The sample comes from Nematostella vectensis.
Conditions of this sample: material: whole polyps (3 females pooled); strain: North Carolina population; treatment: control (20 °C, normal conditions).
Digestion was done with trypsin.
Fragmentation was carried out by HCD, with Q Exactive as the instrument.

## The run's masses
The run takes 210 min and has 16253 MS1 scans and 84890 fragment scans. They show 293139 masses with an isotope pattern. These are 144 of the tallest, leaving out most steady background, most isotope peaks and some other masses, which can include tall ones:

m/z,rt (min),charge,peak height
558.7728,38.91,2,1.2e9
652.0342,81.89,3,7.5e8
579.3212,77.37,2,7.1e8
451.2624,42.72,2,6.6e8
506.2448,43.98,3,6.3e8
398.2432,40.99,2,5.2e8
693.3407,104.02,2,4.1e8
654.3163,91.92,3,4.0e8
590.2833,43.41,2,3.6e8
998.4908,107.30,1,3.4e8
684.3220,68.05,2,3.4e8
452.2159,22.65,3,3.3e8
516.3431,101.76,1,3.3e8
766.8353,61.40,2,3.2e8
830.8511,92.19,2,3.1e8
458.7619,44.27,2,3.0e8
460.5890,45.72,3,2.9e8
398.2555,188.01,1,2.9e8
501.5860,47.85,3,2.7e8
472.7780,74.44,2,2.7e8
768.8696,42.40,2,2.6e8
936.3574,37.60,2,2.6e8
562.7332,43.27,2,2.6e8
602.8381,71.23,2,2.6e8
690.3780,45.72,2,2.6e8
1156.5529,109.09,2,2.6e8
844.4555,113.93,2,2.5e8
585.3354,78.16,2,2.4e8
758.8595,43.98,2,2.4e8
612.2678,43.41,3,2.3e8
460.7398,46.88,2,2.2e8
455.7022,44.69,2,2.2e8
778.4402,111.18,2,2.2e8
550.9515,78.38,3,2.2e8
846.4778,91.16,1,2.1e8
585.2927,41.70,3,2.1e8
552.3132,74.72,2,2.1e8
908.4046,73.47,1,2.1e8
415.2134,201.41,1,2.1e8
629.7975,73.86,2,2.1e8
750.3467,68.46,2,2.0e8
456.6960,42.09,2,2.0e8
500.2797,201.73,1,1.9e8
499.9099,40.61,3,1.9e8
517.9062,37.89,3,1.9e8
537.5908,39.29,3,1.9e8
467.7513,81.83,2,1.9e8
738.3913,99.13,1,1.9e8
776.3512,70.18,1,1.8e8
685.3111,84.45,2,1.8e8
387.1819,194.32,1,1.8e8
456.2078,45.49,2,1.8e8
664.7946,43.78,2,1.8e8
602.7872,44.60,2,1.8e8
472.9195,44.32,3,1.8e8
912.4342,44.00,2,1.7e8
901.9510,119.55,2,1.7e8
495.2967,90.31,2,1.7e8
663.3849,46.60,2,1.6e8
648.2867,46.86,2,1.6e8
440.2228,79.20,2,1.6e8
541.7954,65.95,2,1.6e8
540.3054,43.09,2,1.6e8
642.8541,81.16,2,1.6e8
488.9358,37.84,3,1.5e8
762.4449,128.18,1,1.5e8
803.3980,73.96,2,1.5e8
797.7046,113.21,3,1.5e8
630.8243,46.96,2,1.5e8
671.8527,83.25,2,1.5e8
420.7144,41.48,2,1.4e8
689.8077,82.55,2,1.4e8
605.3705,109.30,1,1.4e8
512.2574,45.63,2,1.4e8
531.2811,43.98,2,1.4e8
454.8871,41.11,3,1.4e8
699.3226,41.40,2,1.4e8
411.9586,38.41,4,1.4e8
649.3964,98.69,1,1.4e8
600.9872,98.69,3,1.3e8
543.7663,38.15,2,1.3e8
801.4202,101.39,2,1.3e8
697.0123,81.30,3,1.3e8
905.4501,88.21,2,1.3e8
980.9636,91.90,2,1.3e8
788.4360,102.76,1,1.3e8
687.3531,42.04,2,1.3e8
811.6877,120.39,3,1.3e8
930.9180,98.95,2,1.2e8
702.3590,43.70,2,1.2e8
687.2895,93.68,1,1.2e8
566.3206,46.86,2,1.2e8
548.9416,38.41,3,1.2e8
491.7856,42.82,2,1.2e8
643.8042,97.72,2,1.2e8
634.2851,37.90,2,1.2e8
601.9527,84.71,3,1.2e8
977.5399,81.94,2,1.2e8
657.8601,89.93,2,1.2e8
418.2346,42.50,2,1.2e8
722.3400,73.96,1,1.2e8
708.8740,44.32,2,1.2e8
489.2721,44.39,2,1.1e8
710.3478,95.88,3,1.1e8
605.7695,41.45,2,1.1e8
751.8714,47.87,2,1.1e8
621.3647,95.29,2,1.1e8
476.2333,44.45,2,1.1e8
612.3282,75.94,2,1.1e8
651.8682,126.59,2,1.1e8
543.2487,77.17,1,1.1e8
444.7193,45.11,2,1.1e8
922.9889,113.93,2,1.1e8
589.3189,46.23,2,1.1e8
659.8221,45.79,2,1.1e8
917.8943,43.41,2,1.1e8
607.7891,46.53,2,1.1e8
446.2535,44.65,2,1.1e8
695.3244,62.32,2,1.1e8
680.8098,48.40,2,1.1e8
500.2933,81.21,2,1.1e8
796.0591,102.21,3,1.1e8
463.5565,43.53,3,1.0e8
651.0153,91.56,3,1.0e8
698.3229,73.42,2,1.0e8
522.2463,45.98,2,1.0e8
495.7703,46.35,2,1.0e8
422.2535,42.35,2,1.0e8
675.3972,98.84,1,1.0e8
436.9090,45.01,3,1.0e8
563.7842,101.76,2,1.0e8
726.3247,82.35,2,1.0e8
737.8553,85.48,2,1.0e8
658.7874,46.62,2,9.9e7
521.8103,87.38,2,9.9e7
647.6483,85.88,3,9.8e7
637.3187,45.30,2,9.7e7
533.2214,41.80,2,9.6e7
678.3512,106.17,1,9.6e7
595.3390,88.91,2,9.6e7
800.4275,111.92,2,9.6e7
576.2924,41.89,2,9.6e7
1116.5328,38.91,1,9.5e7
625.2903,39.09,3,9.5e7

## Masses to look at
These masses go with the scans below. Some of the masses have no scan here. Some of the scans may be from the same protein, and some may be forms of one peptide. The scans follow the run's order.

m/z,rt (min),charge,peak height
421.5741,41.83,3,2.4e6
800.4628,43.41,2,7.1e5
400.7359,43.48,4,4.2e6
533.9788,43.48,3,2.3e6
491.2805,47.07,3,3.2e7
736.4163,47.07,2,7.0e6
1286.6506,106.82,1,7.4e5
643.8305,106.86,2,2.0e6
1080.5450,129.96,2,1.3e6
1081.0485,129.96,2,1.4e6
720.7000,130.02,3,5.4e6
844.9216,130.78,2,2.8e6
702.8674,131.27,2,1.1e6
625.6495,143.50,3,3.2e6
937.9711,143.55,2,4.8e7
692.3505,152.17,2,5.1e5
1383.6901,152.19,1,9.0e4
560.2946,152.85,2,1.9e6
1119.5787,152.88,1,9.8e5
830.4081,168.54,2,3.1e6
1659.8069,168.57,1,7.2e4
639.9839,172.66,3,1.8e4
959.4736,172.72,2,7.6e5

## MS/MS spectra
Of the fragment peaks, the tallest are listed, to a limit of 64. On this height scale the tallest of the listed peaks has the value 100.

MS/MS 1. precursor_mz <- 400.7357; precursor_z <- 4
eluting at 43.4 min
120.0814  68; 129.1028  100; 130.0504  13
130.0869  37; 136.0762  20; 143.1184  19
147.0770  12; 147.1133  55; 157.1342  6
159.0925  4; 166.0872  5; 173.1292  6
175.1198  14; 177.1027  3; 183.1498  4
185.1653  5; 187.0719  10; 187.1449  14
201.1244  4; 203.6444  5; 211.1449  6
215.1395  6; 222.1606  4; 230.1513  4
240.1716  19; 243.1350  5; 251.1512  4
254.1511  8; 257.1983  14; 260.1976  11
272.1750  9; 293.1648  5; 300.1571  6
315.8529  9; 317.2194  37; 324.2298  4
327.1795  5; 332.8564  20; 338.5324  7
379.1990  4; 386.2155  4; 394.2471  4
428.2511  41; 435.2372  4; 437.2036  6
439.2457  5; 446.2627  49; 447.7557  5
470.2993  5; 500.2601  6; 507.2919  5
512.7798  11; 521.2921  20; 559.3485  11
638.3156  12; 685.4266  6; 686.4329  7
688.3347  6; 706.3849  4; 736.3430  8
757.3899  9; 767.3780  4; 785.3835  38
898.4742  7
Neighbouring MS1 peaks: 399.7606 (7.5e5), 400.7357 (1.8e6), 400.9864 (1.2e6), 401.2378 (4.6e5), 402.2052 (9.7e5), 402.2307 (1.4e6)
Peptide matches:
1) KKPPAKEDFLEGLK (confidence 99%)
Protein: EF-hand domain-containing protein (NEMVEDRAFT_v1g160634, A7RMQ2)
What each peak is: {"147.1133": "y1+", "260.1976": "y2+", "317.2194": "y3+", "446.2627": "y4+", "559.3485": "y5+", "257.1983": "b2+", "129.1028": "b2++", "447.7557": "b8++", "521.2921": "b9++", "130.0869": "y1-NH3+", "428.2511": "y4-H2O+", "240.1716": "b2-NH3+", "439.2457": "b8-NH3++", "512.7798": "b9-NH3++", "187.0719": "int(EG)", "215.1395": "int(LE-CO)", "243.1350": "int(LE)", "300.1571": "int(LEG)", "394.2471": "int(KPPA)", "638.3156": "int(PPAKED)", "688.3347": "int(PAKEDF)", "120.0814": "immonium F"}

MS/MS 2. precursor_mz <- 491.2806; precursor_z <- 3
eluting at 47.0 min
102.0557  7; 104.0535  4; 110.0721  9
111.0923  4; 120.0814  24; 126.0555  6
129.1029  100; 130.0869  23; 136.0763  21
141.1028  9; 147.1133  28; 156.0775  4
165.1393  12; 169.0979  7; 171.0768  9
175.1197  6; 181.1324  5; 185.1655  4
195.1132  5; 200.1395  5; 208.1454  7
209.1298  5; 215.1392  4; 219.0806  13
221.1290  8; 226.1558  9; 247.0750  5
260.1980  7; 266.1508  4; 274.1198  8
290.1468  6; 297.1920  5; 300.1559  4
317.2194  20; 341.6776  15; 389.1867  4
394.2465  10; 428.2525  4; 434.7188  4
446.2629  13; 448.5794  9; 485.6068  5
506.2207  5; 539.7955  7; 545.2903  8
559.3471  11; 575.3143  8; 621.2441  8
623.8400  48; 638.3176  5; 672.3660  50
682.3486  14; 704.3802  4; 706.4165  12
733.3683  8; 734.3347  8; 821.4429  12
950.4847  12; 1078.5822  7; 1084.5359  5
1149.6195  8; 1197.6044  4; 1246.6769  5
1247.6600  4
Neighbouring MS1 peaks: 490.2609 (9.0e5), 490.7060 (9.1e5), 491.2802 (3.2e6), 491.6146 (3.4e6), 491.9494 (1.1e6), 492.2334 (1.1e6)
Relative to scan 1, the neutral mass is about 128.09 Da lighter. Recurring here: scan 1's y1+, y2+, y3+, y4+ and y5+.
Peptide matches:
1) KPPAKEDFLEGLK (confidence 99%)
Protein: EF-hand domain-containing protein (NEMVEDRAFT_v1g160634, A7RMQ2)
What each peak is: {"147.1133": "y1+", "260.1980": "y2+", "317.2194": "y3+", "446.2629": "y4+", "559.3471": "y5+", "706.4165": "y6+", "821.4429": "y7+", "950.4847": "y8+", "1078.5822": "y9+", "539.7955": "y9++", "1149.6195": "y10+", "575.3143": "y10++", "1246.6769": "y11+", "623.8400": "y11++", "672.3660": "y12++", "448.5794": "y12+++", "226.1558": "b2+", "394.2465": "b4+", "129.1029": "y1-H2O+", "130.0869": "y1-NH3+", "428.2525": "y4-H2O+", "208.1454": "b2-H2O+", "209.1298": "b2-NH3+", "485.6068": "precursor-NH3+++", "141.1028": "int(PA-CO)", "169.0979": "int(PA)", "195.1132": "int(PP)", "200.1395": "int(AK)", "266.1508": "int(PPA)", "297.1920": "int(PAK)", "300.1559": "int(LEG)", "638.3176": "int(PPAKED)", "102.0557": "immonium E", "120.0814": "immonium F"}

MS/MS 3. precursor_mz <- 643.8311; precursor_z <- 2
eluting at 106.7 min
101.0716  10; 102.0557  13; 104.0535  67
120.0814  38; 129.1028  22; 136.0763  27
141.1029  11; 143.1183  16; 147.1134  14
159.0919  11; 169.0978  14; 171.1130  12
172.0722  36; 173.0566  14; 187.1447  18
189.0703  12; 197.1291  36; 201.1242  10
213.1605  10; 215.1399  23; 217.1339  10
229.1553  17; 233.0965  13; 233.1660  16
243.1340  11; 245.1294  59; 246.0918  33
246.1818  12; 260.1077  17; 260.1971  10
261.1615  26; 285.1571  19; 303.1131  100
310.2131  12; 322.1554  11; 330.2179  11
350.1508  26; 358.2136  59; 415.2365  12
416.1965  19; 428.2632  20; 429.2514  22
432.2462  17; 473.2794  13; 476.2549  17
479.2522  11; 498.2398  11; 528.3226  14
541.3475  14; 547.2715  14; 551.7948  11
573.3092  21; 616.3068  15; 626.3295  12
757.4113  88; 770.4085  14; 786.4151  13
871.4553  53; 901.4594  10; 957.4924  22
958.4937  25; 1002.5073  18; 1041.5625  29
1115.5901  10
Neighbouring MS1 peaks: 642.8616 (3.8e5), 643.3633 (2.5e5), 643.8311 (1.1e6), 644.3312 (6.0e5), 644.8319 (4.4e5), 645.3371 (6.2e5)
Peptide matches:
1) (+43.01)-AMGLNPIDGEVK (confidence 85%)
Protein: EF-hand domain-containing protein (NEMVEDRAFT_v1g160634, A7RMQ2)
What each peak is: {"147.1134": "y1+", "246.1818": "y2+", "432.2462": "y4+", "547.2715": "y5+", "757.4113": "y7+", "871.4553": "y8+", "1041.5625": "y10+", "246.0918": "b2+", "303.1131": "b3+", "416.1965": "b4+", "129.1028": "y1-H2O+", "229.1553": "y2-NH3+", "285.1571": "int(GLN)", "102.0557": "immonium E", "104.0535": "immonium M"}

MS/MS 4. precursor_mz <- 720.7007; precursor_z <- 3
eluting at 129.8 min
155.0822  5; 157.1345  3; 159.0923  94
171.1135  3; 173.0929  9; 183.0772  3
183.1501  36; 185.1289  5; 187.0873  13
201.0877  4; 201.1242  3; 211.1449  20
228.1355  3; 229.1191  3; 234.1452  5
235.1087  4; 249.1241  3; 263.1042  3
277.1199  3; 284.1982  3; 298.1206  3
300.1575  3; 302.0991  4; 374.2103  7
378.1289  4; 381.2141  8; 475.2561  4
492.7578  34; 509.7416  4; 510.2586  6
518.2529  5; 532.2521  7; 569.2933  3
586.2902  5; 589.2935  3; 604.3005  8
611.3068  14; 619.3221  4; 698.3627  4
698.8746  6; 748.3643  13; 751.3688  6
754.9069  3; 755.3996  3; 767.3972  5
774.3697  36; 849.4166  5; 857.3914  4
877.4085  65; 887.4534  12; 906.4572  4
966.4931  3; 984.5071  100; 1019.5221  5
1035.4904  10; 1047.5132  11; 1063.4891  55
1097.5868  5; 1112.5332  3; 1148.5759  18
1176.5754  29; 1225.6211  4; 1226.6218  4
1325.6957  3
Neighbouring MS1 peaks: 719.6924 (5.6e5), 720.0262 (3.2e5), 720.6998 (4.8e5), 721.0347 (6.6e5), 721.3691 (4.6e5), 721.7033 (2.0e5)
Peptide matches:
1) ERVSFEEWLPIYTEFSK (confidence 99%)
Protein: EF-hand domain-containing protein (NEMVEDRAFT_v1g160634, A7RMQ2)
What each peak is: {"234.1452": "y2+", "381.2141": "y3+", "510.2586": "y4+", "611.3068": "y5+", "774.3697": "y6+", "887.4534": "y7+", "984.5071": "y8+", "492.7578": "y8++", "1097.5868": "y9+", "619.3221": "b5+", "748.3643": "b6+", "877.4085": "b7+", "1063.4891": "b8+", "532.2521": "b8++", "1176.5754": "b9+", "966.4931": "y8-H2O+", "849.4166": "a7+", "1035.4904": "a8+", "1148.5759": "a9+", "183.1501": "int(LP-CO)", "211.1449": "int(LP)", "235.1087": "int(SF)", "249.1241": "int(FE-CO)", "277.1199": "int(FE)", "374.2103": "int(PIY)", "475.2561": "int(PIYT)", "604.3005": "int(PIYTE)", "751.3688": "int(PIYTEF)", "159.0923": "immonium W"}

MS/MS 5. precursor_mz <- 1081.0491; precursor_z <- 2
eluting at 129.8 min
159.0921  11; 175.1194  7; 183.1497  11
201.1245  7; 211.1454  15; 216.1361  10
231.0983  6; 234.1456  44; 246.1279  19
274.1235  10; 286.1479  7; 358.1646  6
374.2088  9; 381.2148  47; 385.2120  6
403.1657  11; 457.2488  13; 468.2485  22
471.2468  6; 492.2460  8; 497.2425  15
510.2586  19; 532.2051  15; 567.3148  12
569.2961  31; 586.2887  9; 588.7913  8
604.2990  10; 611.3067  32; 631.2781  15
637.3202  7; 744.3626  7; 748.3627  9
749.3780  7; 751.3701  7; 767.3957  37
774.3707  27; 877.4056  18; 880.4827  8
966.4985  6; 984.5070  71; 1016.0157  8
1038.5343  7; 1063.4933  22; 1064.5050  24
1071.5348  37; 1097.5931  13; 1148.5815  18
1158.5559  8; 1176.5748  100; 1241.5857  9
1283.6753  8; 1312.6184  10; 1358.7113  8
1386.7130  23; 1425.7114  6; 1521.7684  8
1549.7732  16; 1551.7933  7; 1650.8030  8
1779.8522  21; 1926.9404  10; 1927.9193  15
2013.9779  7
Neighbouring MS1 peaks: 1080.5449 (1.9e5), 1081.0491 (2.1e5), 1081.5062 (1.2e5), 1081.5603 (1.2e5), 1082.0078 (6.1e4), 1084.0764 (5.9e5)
Peptide matches:
1) ERVSFEEWLPIYTEFSK at M+1 (confidence 99%)
Protein: EF-hand domain-containing protein (NEMVEDRAFT_v1g160634, A7RMQ2)
What each peak is: {"234.1456": "y2+", "381.2148": "y3+", "510.2586": "y4+", "611.3067": "y5+", "774.3707": "y6+", "984.5070": "y8+", "1097.5931": "y9+", "1283.6753": "y10+", "1016.0157": "y16++", "286.1479": "b2+", "748.3627": "b6+", "877.4056": "b7+", "1063.4933": "b8+", "1176.5748": "b9+", "588.7913": "b9++", "637.3202": "b10++", "1386.7130": "b11+", "1549.7732": "b12+", "1779.8522": "b14+", "1926.9404": "b15+", "2013.9779": "b16+", "216.1361": "y2-H2O+", "492.2460": "y4-H2O+", "966.4985": "y8-H2O+", "1158.5559": "b9-H2O+", "1148.5815": "a9+", "1358.7113": "a11+", "1071.5348": "precursor-H2O++", "183.1497": "int(LP-CO)", "211.1454": "int(LP)", "231.0983": "int(TE)", "374.2088": "int(PIY)", "604.2990": "int(PIYTE)", "751.3701": "int(PIYTEF)", "159.0921": "immonium W", "1064.5050": "b8+ 13C"}

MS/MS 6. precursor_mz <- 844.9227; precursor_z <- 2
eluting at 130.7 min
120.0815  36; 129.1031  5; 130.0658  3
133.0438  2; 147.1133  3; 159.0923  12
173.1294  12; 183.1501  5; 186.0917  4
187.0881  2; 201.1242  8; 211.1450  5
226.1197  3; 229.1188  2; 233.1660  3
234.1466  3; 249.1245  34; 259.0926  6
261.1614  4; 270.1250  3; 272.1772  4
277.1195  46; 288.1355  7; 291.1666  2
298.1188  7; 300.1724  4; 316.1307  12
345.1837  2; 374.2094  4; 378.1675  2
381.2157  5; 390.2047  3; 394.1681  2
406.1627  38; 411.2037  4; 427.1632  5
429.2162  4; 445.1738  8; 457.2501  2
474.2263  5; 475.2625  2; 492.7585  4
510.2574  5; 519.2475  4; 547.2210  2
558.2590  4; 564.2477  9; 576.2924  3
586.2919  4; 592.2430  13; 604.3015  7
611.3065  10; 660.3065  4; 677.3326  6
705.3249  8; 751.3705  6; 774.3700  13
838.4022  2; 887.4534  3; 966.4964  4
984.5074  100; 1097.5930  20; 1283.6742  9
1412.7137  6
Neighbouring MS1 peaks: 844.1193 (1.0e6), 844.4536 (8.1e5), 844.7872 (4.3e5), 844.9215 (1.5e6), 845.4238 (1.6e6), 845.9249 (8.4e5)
Compared with scan 4, this peptide measures about 471.25 Da lighter. Recurring here: scan 4's y3+, y4+, y5+, y6+, y7+, y8+, y8++ and y9+. Moved by the same mass: scan 4's b6+ to 277.1195 (b2+ here), b7+ to 406.1627 (b3+ here), b8+ to 592.2430 (b4+ here), b9+ to 705.3249 (b5+ here).
Peptide matches:
1) FEEWLPIYTEFSK (confidence 99%)
Protein: EF-hand domain-containing protein (NEMVEDRAFT_v1g160634, A7RMQ2)
What each peak is: {"147.1133": "y1+", "234.1466": "y2+", "381.2157": "y3+", "510.2574": "y4+", "611.3065": "y5+", "774.3700": "y6+", "887.4534": "y7+", "984.5074": "y8+", "492.7585": "y8++", "1097.5930": "y9+", "1283.6742": "y10+", "1412.7137": "y11+", "277.1195": "b2+", "406.1627": "b3+", "592.2430": "b4+", "705.3249": "b5+", "129.1031": "y1-H2O+", "966.4964": "y8-H2O+", "249.1245": "a2+", "378.1675": "a3+", "564.2477": "a4+", "677.3326": "a5+", "183.1501": "int(LP-CO)", "211.1450": "int(LP)", "259.0926": "int(EE)", "272.1772": "int(WL-CO)", "288.1355": "int(EW-CO)", "298.1188": "int(EW-H2O)", "300.1724": "int(WL)", "316.1307": "int(EW)", "374.2094": "int(PIY)", "411.2037": "int(EWL-H2O)", "427.1632": "int(EEW-H2O)", "429.2162": "int(EWL)", "445.1738": "int(EEW)", "558.2590": "int(EEWL)", "604.3015": "int(PIYTE)", "751.3705": "int(PIYTEF)", "120.0815": "immonium F", "159.0923": "immonium W"}

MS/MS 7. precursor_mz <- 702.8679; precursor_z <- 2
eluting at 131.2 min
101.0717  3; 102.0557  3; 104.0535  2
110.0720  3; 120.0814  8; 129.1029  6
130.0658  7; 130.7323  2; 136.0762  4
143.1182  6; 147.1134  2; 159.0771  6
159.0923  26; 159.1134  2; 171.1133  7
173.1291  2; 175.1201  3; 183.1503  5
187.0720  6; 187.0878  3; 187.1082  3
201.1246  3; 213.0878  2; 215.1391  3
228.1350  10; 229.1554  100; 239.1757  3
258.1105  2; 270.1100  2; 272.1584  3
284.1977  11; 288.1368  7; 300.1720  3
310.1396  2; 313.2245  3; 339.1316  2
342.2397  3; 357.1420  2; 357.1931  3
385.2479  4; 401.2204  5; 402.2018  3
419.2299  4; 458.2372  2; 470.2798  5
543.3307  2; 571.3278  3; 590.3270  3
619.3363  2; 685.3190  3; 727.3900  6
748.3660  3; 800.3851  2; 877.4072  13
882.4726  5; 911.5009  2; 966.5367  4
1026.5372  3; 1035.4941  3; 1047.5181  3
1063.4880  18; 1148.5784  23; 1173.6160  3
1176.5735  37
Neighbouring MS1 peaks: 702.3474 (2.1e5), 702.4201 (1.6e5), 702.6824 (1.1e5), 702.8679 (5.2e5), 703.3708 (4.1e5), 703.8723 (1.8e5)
Peptide matches:
1) ERVSFEEWLPI (confidence 35%)
Protein: EF-hand domain-containing protein (NEMVEDRAFT_v1g160634, A7RMQ2), if the peptide is right
What each peak is: {"229.1554": "y2+", "342.2397": "y3+", "748.3660": "b6+", "877.4072": "b7+", "1063.4880": "b8+", "1176.5735": "b9+", "102.0557": "a1+", "1035.4941": "a8+", "1148.5784": "a9+", "159.1134": "int(VS-CO)", "187.1082": "int(VS)", "300.1720": "int(WL)", "120.0814": "immonium F", "159.0923": "immonium W"}

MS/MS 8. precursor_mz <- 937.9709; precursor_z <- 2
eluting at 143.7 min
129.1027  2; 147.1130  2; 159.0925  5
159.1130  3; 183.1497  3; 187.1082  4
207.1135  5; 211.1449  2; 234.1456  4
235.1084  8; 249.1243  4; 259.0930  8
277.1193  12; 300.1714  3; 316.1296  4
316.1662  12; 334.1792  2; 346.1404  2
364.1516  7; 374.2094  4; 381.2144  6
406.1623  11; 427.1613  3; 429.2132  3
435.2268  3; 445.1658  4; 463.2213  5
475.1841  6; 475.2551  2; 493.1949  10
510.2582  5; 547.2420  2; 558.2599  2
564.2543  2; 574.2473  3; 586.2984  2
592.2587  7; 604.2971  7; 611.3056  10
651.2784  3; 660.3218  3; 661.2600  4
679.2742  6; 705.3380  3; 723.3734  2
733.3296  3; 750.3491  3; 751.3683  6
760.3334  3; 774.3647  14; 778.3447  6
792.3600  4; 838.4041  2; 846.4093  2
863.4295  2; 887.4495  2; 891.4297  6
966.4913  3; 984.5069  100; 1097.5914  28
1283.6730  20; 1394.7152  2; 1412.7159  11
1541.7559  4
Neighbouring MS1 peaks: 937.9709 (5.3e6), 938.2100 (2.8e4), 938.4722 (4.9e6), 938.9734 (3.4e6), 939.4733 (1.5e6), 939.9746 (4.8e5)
Against scan 6, this peptide measures about 186.10 Da heavier. The peaks in common include scan 6's y4+, y5+, y6+, y7+, y8+, y9+, y10+ and y11+. Shifted by that mass: that scan's b2+ to 463.2213 (b4+ here), b3+ to 592.2587 (b5+ here), b4+ to 778.3447 (b6+ here), b5+ to 891.4297 (b7+ here).
Peptide matches:
1) VSFEEWLPIYTEFSK (confidence 99%)
Protein: EF-hand domain-containing protein (NEMVEDRAFT_v1g160634, A7RMQ2)
What each peak is: {"147.1130": "y1+", "234.1456": "y2+", "381.2144": "y3+", "510.2582": "y4+", "611.3056": "y5+", "774.3647": "y6+", "887.4495": "y7+", "984.5069": "y8+", "1097.5914": "y9+", "1283.6730": "y10+", "1412.7159": "y11+", "1541.7559": "y12+", "187.1082": "b2+", "334.1792": "b3+", "463.2213": "b4+", "592.2587": "b5+", "778.3447": "b6+", "891.4297": "b7+", "129.1027": "y1-H2O+", "435.2268": "y7-H2O++", "966.4913": "y8-H2O+", "1394.7152": "y11-H2O+", "316.1662": "b3-H2O+", "574.2473": "b5-H2O+", "760.3334": "b6-H2O+", "159.1130": "a2+", "750.3491": "a6+", "863.4295": "a7+", "183.1497": "int(LP-CO)", "207.1135": "int(SF-CO)", "211.1449": "int(LP)", "235.1084": "int(SF)", "249.1243": "int(FE-CO)", "259.0930": "int(EE)", "277.1193": "int(FE)", "300.1714": "int(WL)", "316.1296": "int(EW)", "346.1404": "int(SFE-H2O)", "364.1516": "int(SFE)", "374.2094": "int(PIY)", "406.1623": "int(FEE)", "429.2132": "int(EWL)", "475.2551": "int(PIYT)", "493.1949": "int(SFEE)", "558.2599": "int(EEWL)", "604.2971": "int(PIYTE)", "751.3683": "int(PIYTEF)", "159.0925": "immonium W"}

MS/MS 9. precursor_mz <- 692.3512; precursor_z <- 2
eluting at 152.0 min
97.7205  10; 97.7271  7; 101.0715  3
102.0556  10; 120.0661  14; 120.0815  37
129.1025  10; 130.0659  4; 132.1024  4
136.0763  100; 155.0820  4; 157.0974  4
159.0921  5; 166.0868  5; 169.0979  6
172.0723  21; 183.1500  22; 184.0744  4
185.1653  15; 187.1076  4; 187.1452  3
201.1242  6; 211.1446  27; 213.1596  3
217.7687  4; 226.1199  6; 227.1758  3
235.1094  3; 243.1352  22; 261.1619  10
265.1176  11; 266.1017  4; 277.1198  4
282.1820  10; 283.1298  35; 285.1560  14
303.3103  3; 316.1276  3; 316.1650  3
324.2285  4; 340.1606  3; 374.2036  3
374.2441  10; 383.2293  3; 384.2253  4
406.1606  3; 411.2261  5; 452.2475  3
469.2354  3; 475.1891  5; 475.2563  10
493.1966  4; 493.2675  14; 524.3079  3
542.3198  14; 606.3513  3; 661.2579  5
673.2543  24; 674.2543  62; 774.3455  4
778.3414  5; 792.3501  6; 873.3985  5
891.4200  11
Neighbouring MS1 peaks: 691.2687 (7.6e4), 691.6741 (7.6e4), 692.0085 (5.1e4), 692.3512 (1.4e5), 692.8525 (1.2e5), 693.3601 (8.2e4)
Relative to scan 8, this peptide measures about 491.24 Da lighter. Recurring here: scan 8's b2+, b6+ and b7+. Moved by the same mass: scan 8's y5+ to 120.0661 (y1+ here), y6+ to 283.1298 (y2+ here), y8+ to 493.2675 (y4+ here), y9+ to 606.3513 (y5+ here).
Peptide matches:
1) VSFEEWLPIYT (confidence 99%)
Protein: EF-hand domain-containing protein (NEMVEDRAFT_v1g160634, A7RMQ2)
What each peak is: {"120.0661": "y1+", "283.1298": "y2+", "493.2675": "y4+", "606.3513": "y5+", "187.1076": "b2+", "778.3414": "b6+", "891.4200": "b7+", "102.0556": "y1-H2O+", "265.1176": "y2-H2O+", "475.2563": "y4-H2O+", "169.0979": "b2-H2O+", "316.1650": "b3-H2O+", "183.1500": "int(LP-CO)", "211.1446": "int(LP)", "235.1094": "int(SF)", "277.1198": "int(FE)", "316.1276": "int(EW)", "324.2285": "int(LPI)", "406.1606": "int(FEE)", "493.1966": "int(SFEE)", "120.0815": "immonium F", "136.0763": "immonium Y", "159.0921": "immonium W"}

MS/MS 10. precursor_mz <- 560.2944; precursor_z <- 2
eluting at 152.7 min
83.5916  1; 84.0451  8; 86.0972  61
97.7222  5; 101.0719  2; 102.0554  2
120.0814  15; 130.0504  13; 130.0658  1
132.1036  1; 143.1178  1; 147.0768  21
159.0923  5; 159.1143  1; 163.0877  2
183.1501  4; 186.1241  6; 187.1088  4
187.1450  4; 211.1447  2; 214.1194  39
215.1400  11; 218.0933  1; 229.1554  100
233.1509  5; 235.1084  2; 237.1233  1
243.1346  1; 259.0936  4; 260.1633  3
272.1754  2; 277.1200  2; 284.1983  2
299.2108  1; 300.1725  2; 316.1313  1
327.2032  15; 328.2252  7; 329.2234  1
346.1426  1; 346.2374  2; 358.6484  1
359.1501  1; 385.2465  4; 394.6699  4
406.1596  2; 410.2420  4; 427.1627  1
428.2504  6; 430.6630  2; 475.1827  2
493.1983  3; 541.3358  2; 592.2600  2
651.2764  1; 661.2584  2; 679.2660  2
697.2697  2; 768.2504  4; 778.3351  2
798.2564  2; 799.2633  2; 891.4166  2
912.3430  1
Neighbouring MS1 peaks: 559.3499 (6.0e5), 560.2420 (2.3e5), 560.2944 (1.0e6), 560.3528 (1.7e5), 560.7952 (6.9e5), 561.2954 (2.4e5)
Relative to scan 9, this peptide measures about 264.11 Da lighter. Recurring here: scan 9's b2+, b6+ and b7+. Moved by the same mass: that scan's y4+ to 229.1554 (y2+ here).
Peptide matches:
1) VSFEEWLPI (confidence 95%)
Protein: EF-hand domain-containing protein (NEMVEDRAFT_v1g160634, A7RMQ2)
What each peak is: {"132.1036": "y1+", "229.1554": "y2+", "187.1088": "b2+", "592.2600": "b5+", "778.3351": "b6+", "891.4166": "b7+", "211.1447": "y2-H2O+", "159.1143": "a2+", "235.1084": "int(SF)", "259.0936": "int(EE)", "272.1754": "int(WL-CO)", "277.1200": "int(FE)", "300.1725": "int(WL)", "316.1313": "int(EW)", "406.1596": "int(FEE)", "84.0451": "immonium E-H2O", "86.0972": "immonium L/I", "102.0554": "immonium E", "120.0814": "immonium F", "159.0923": "immonium W"}

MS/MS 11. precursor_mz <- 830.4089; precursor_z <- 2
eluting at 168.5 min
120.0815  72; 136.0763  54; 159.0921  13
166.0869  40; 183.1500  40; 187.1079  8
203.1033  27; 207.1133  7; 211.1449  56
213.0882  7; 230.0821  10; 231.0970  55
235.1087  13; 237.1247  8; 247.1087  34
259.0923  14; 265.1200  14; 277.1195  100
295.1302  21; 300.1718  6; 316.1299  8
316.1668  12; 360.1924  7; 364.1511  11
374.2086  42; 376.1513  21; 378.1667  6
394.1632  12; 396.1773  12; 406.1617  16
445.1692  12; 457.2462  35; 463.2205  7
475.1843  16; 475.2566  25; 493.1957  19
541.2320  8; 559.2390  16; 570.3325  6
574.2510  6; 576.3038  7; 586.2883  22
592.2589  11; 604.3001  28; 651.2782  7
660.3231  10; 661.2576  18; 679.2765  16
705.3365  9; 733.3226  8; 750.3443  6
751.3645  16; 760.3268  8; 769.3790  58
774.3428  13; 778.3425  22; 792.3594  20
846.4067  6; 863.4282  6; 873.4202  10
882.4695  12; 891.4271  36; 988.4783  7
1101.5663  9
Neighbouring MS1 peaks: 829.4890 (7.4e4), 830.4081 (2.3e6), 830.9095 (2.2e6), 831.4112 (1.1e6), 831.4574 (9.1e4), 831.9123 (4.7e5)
Against scan 8, this peptide measures about 215.12 Da lighter. Recurring here: that scan's b2+, b4+, b5+, b6+ and b7+. Moved by the same mass: that scan's y3+ to 166.0869 (y1+ here), y4+ to 295.1302 (y2+ here), y5+ to 396.1773 (y3+ here), y6+ to 559.2390 (y4+ here), y8+ to 769.3790 (y6+ here).
Peptide matches:
1) VSFEEWLPIYTEF (confidence 99%)
Protein: EF-hand domain-containing protein (NEMVEDRAFT_v1g160634, A7RMQ2)
What each peak is: {"166.0869": "y1+", "295.1302": "y2+", "396.1773": "y3+", "559.2390": "y4+", "769.3790": "y6+", "882.4695": "y7+", "187.1079": "b2+", "463.2205": "b4+", "592.2589": "b5+", "778.3425": "b6+", "891.4271": "b7+", "988.4783": "b8+", "1101.5663": "b9+", "277.1195": "y2-H2O+", "378.1667": "y3-H2O+", "541.2320": "y4-H2O+", "751.3645": "y6-H2O+", "316.1668": "b3-H2O+", "574.2510": "b5-H2O+", "760.3268": "b6-H2O+", "873.4202": "b7-H2O+", "750.3443": "a6+", "863.4282": "a7+", "183.1500": "int(LP-CO)", "203.1033": "int(TE-CO)", "207.1133": "int(SF-CO)", "211.1449": "int(LP)", "213.0882": "int(TE-H2O)", "231.0970": "int(TE)", "235.1087": "int(SF)", "237.1247": "int(YT-CO)", "247.1087": "int(YT-H2O)", "259.0923": "int(EE)", "265.1200": "int(YT)", "300.1718": "int(WL)", "316.1299": "int(EW)", "364.1511": "int(SFE)", "374.2086": "int(PIY)", "376.1513": "int(YTE-H2O)", "394.1632": "int(YTE)", "406.1617": "int(FEE)", "475.2566": "int(PIYT)", "493.1957": "int(SFEE)", "604.3001": "int(PIYTE)", "120.0815": "immonium F", "136.0763": "immonium Y", "159.0921": "immonium W"}

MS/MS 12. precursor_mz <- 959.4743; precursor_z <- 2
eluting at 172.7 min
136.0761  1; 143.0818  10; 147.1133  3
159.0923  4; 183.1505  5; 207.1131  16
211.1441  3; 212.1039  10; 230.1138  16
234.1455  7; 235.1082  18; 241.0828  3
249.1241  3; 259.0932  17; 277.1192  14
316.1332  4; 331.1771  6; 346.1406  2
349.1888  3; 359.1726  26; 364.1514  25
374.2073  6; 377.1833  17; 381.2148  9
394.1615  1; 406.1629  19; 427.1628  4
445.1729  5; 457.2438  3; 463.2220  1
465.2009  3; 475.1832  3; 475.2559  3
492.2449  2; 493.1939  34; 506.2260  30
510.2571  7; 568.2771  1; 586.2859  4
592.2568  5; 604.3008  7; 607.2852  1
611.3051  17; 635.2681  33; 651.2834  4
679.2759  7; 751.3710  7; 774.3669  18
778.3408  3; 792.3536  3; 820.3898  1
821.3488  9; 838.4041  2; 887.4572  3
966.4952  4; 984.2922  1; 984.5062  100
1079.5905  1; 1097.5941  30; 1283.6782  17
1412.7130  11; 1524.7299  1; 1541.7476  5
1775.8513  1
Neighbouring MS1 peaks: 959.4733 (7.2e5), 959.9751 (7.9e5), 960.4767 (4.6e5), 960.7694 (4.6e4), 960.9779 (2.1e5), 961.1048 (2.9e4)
Against scan 8, this peptide measures about 43.01 Da heavier. Shared peaks include scan 8's y5+, y6+, y7+, y8+, y9+, y10+, y11+ and y12+. Shifted by that mass: scan 8's b2+ to 230.1138, b3+ to 377.1833, b4+ to 506.2260, b5+ to 635.2681, b6+ to 821.3488.
Peptide matches:
1) (+43.01)-VSFEEWLPIYTEFSK (confidence 90%)
Protein: EF-hand domain-containing protein (NEMVEDRAFT_v1g160634, A7RMQ2)
What each peak is: {"147.1133": "y1+", "234.1455": "y2+", "381.2148": "y3+", "510.2571": "y4+", "611.3051": "y5+", "774.3669": "y6+", "887.4572": "y7+", "984.5062": "y8+", "1097.5941": "y9+", "1283.6782": "y10+", "1412.7130": "y11+", "1541.7476": "y12+", "1775.8513": "y14+", "143.0818": "b1+", "230.1138": "b2+", "377.1833": "b3+", "506.2260": "b4+", "635.2681": "b5+", "821.3488": "b6+", "492.2449": "y4-H2O+", "966.4952": "y8-H2O+", "1524.7299": "y12-NH3+", "212.1039": "b2-H2O+", "359.1726": "b3-H2O+", "349.1888": "a3+", "183.1505": "int(LP-CO)", "207.1131": "int(SF-CO)", "211.1441": "int(LP)", "235.1082": "int(SF)", "241.0828": "int(EE-H2O)", "249.1241": "int(FE-CO)", "259.0932": "int(EE)", "277.1192": "int(FE)", "346.1406": "int(SFE-H2O)", "364.1514": "int(SFE)", "374.2073": "int(PIY)", "394.1615": "int(YTE)", "406.1629": "int(FEE)", "427.1628": "int(EEW-H2O)", "445.1729": "int(EEW)", "465.2009": "int(TEFS)", "475.2559": "int(PIYT)", "493.1939": "int(SFEE)", "604.3008": "int(PIYTE)", "751.3710": "int(PIYTEF)", "136.0761": "immonium Y", "159.0923": "immonium W"}

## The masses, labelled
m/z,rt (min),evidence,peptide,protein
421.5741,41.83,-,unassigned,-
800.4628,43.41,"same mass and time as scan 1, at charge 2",KKPPAKEDFLEGLK,EF-hand domain-containing protein (A7RMQ2)
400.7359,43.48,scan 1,KKPPAKEDFLEGLK,EF-hand domain-containing protein (A7RMQ2)
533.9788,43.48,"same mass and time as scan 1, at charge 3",KKPPAKEDFLEGLK,EF-hand domain-containing protein (A7RMQ2)
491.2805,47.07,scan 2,KPPAKEDFLEGLK,EF-hand domain-containing protein (A7RMQ2)
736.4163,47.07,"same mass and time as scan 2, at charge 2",KPPAKEDFLEGLK,EF-hand domain-containing protein (A7RMQ2)
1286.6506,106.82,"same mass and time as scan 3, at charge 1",(+43.01)-AMGLNPIDGEVK,EF-hand domain-containing protein (A7RMQ2)
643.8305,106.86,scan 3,(+43.01)-AMGLNPIDGEVK,EF-hand domain-containing protein (A7RMQ2)
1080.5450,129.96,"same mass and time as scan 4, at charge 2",ERVSFEEWLPIYTEFSK,EF-hand domain-containing protein (A7RMQ2)
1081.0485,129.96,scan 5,ERVSFEEWLPIYTEFSK at M+1,EF-hand domain-containing protein (A7RMQ2)
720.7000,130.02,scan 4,ERVSFEEWLPIYTEFSK,EF-hand domain-containing protein (A7RMQ2)
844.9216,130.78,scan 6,FEEWLPIYTEFSK,EF-hand domain-containing protein (A7RMQ2)
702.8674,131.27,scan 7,ERVSFEEWLPI (only a guess),"EF-hand domain-containing protein (A7RMQ2), if the peptide is right"
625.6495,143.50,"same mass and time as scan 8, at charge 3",VSFEEWLPIYTEFSK,EF-hand domain-containing protein (A7RMQ2)
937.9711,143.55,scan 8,VSFEEWLPIYTEFSK,EF-hand domain-containing protein (A7RMQ2)
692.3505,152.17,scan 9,VSFEEWLPIYT,EF-hand domain-containing protein (A7RMQ2)
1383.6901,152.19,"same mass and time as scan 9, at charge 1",VSFEEWLPIYT,EF-hand domain-containing protein (A7RMQ2)
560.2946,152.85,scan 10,VSFEEWLPI,EF-hand domain-containing protein (A7RMQ2)
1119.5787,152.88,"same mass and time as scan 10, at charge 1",VSFEEWLPI,EF-hand domain-containing protein (A7RMQ2)
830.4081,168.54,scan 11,VSFEEWLPIYTEF,EF-hand domain-containing protein (A7RMQ2)
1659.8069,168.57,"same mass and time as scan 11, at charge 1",VSFEEWLPIYTEF,EF-hand domain-containing protein (A7RMQ2)
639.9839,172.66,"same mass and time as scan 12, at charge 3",(+43.01)-VSFEEWLPIYTEFSK,EF-hand domain-containing protein (A7RMQ2)
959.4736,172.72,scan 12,(+43.01)-VSFEEWLPIYTEFSK,EF-hand domain-containing protein (A7RMQ2)

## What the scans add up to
- Scans 1, 2, 3, 4, 5, 6, 8, 9, 10, 11 and 12: 9 peptides of EF-hand domain-containing protein (NEMVEDRAFT_v1g160634, A7RMQ2). These scans cover residues 37-48 and 58-88 of its 146 residues. Scan 7 may belong here too.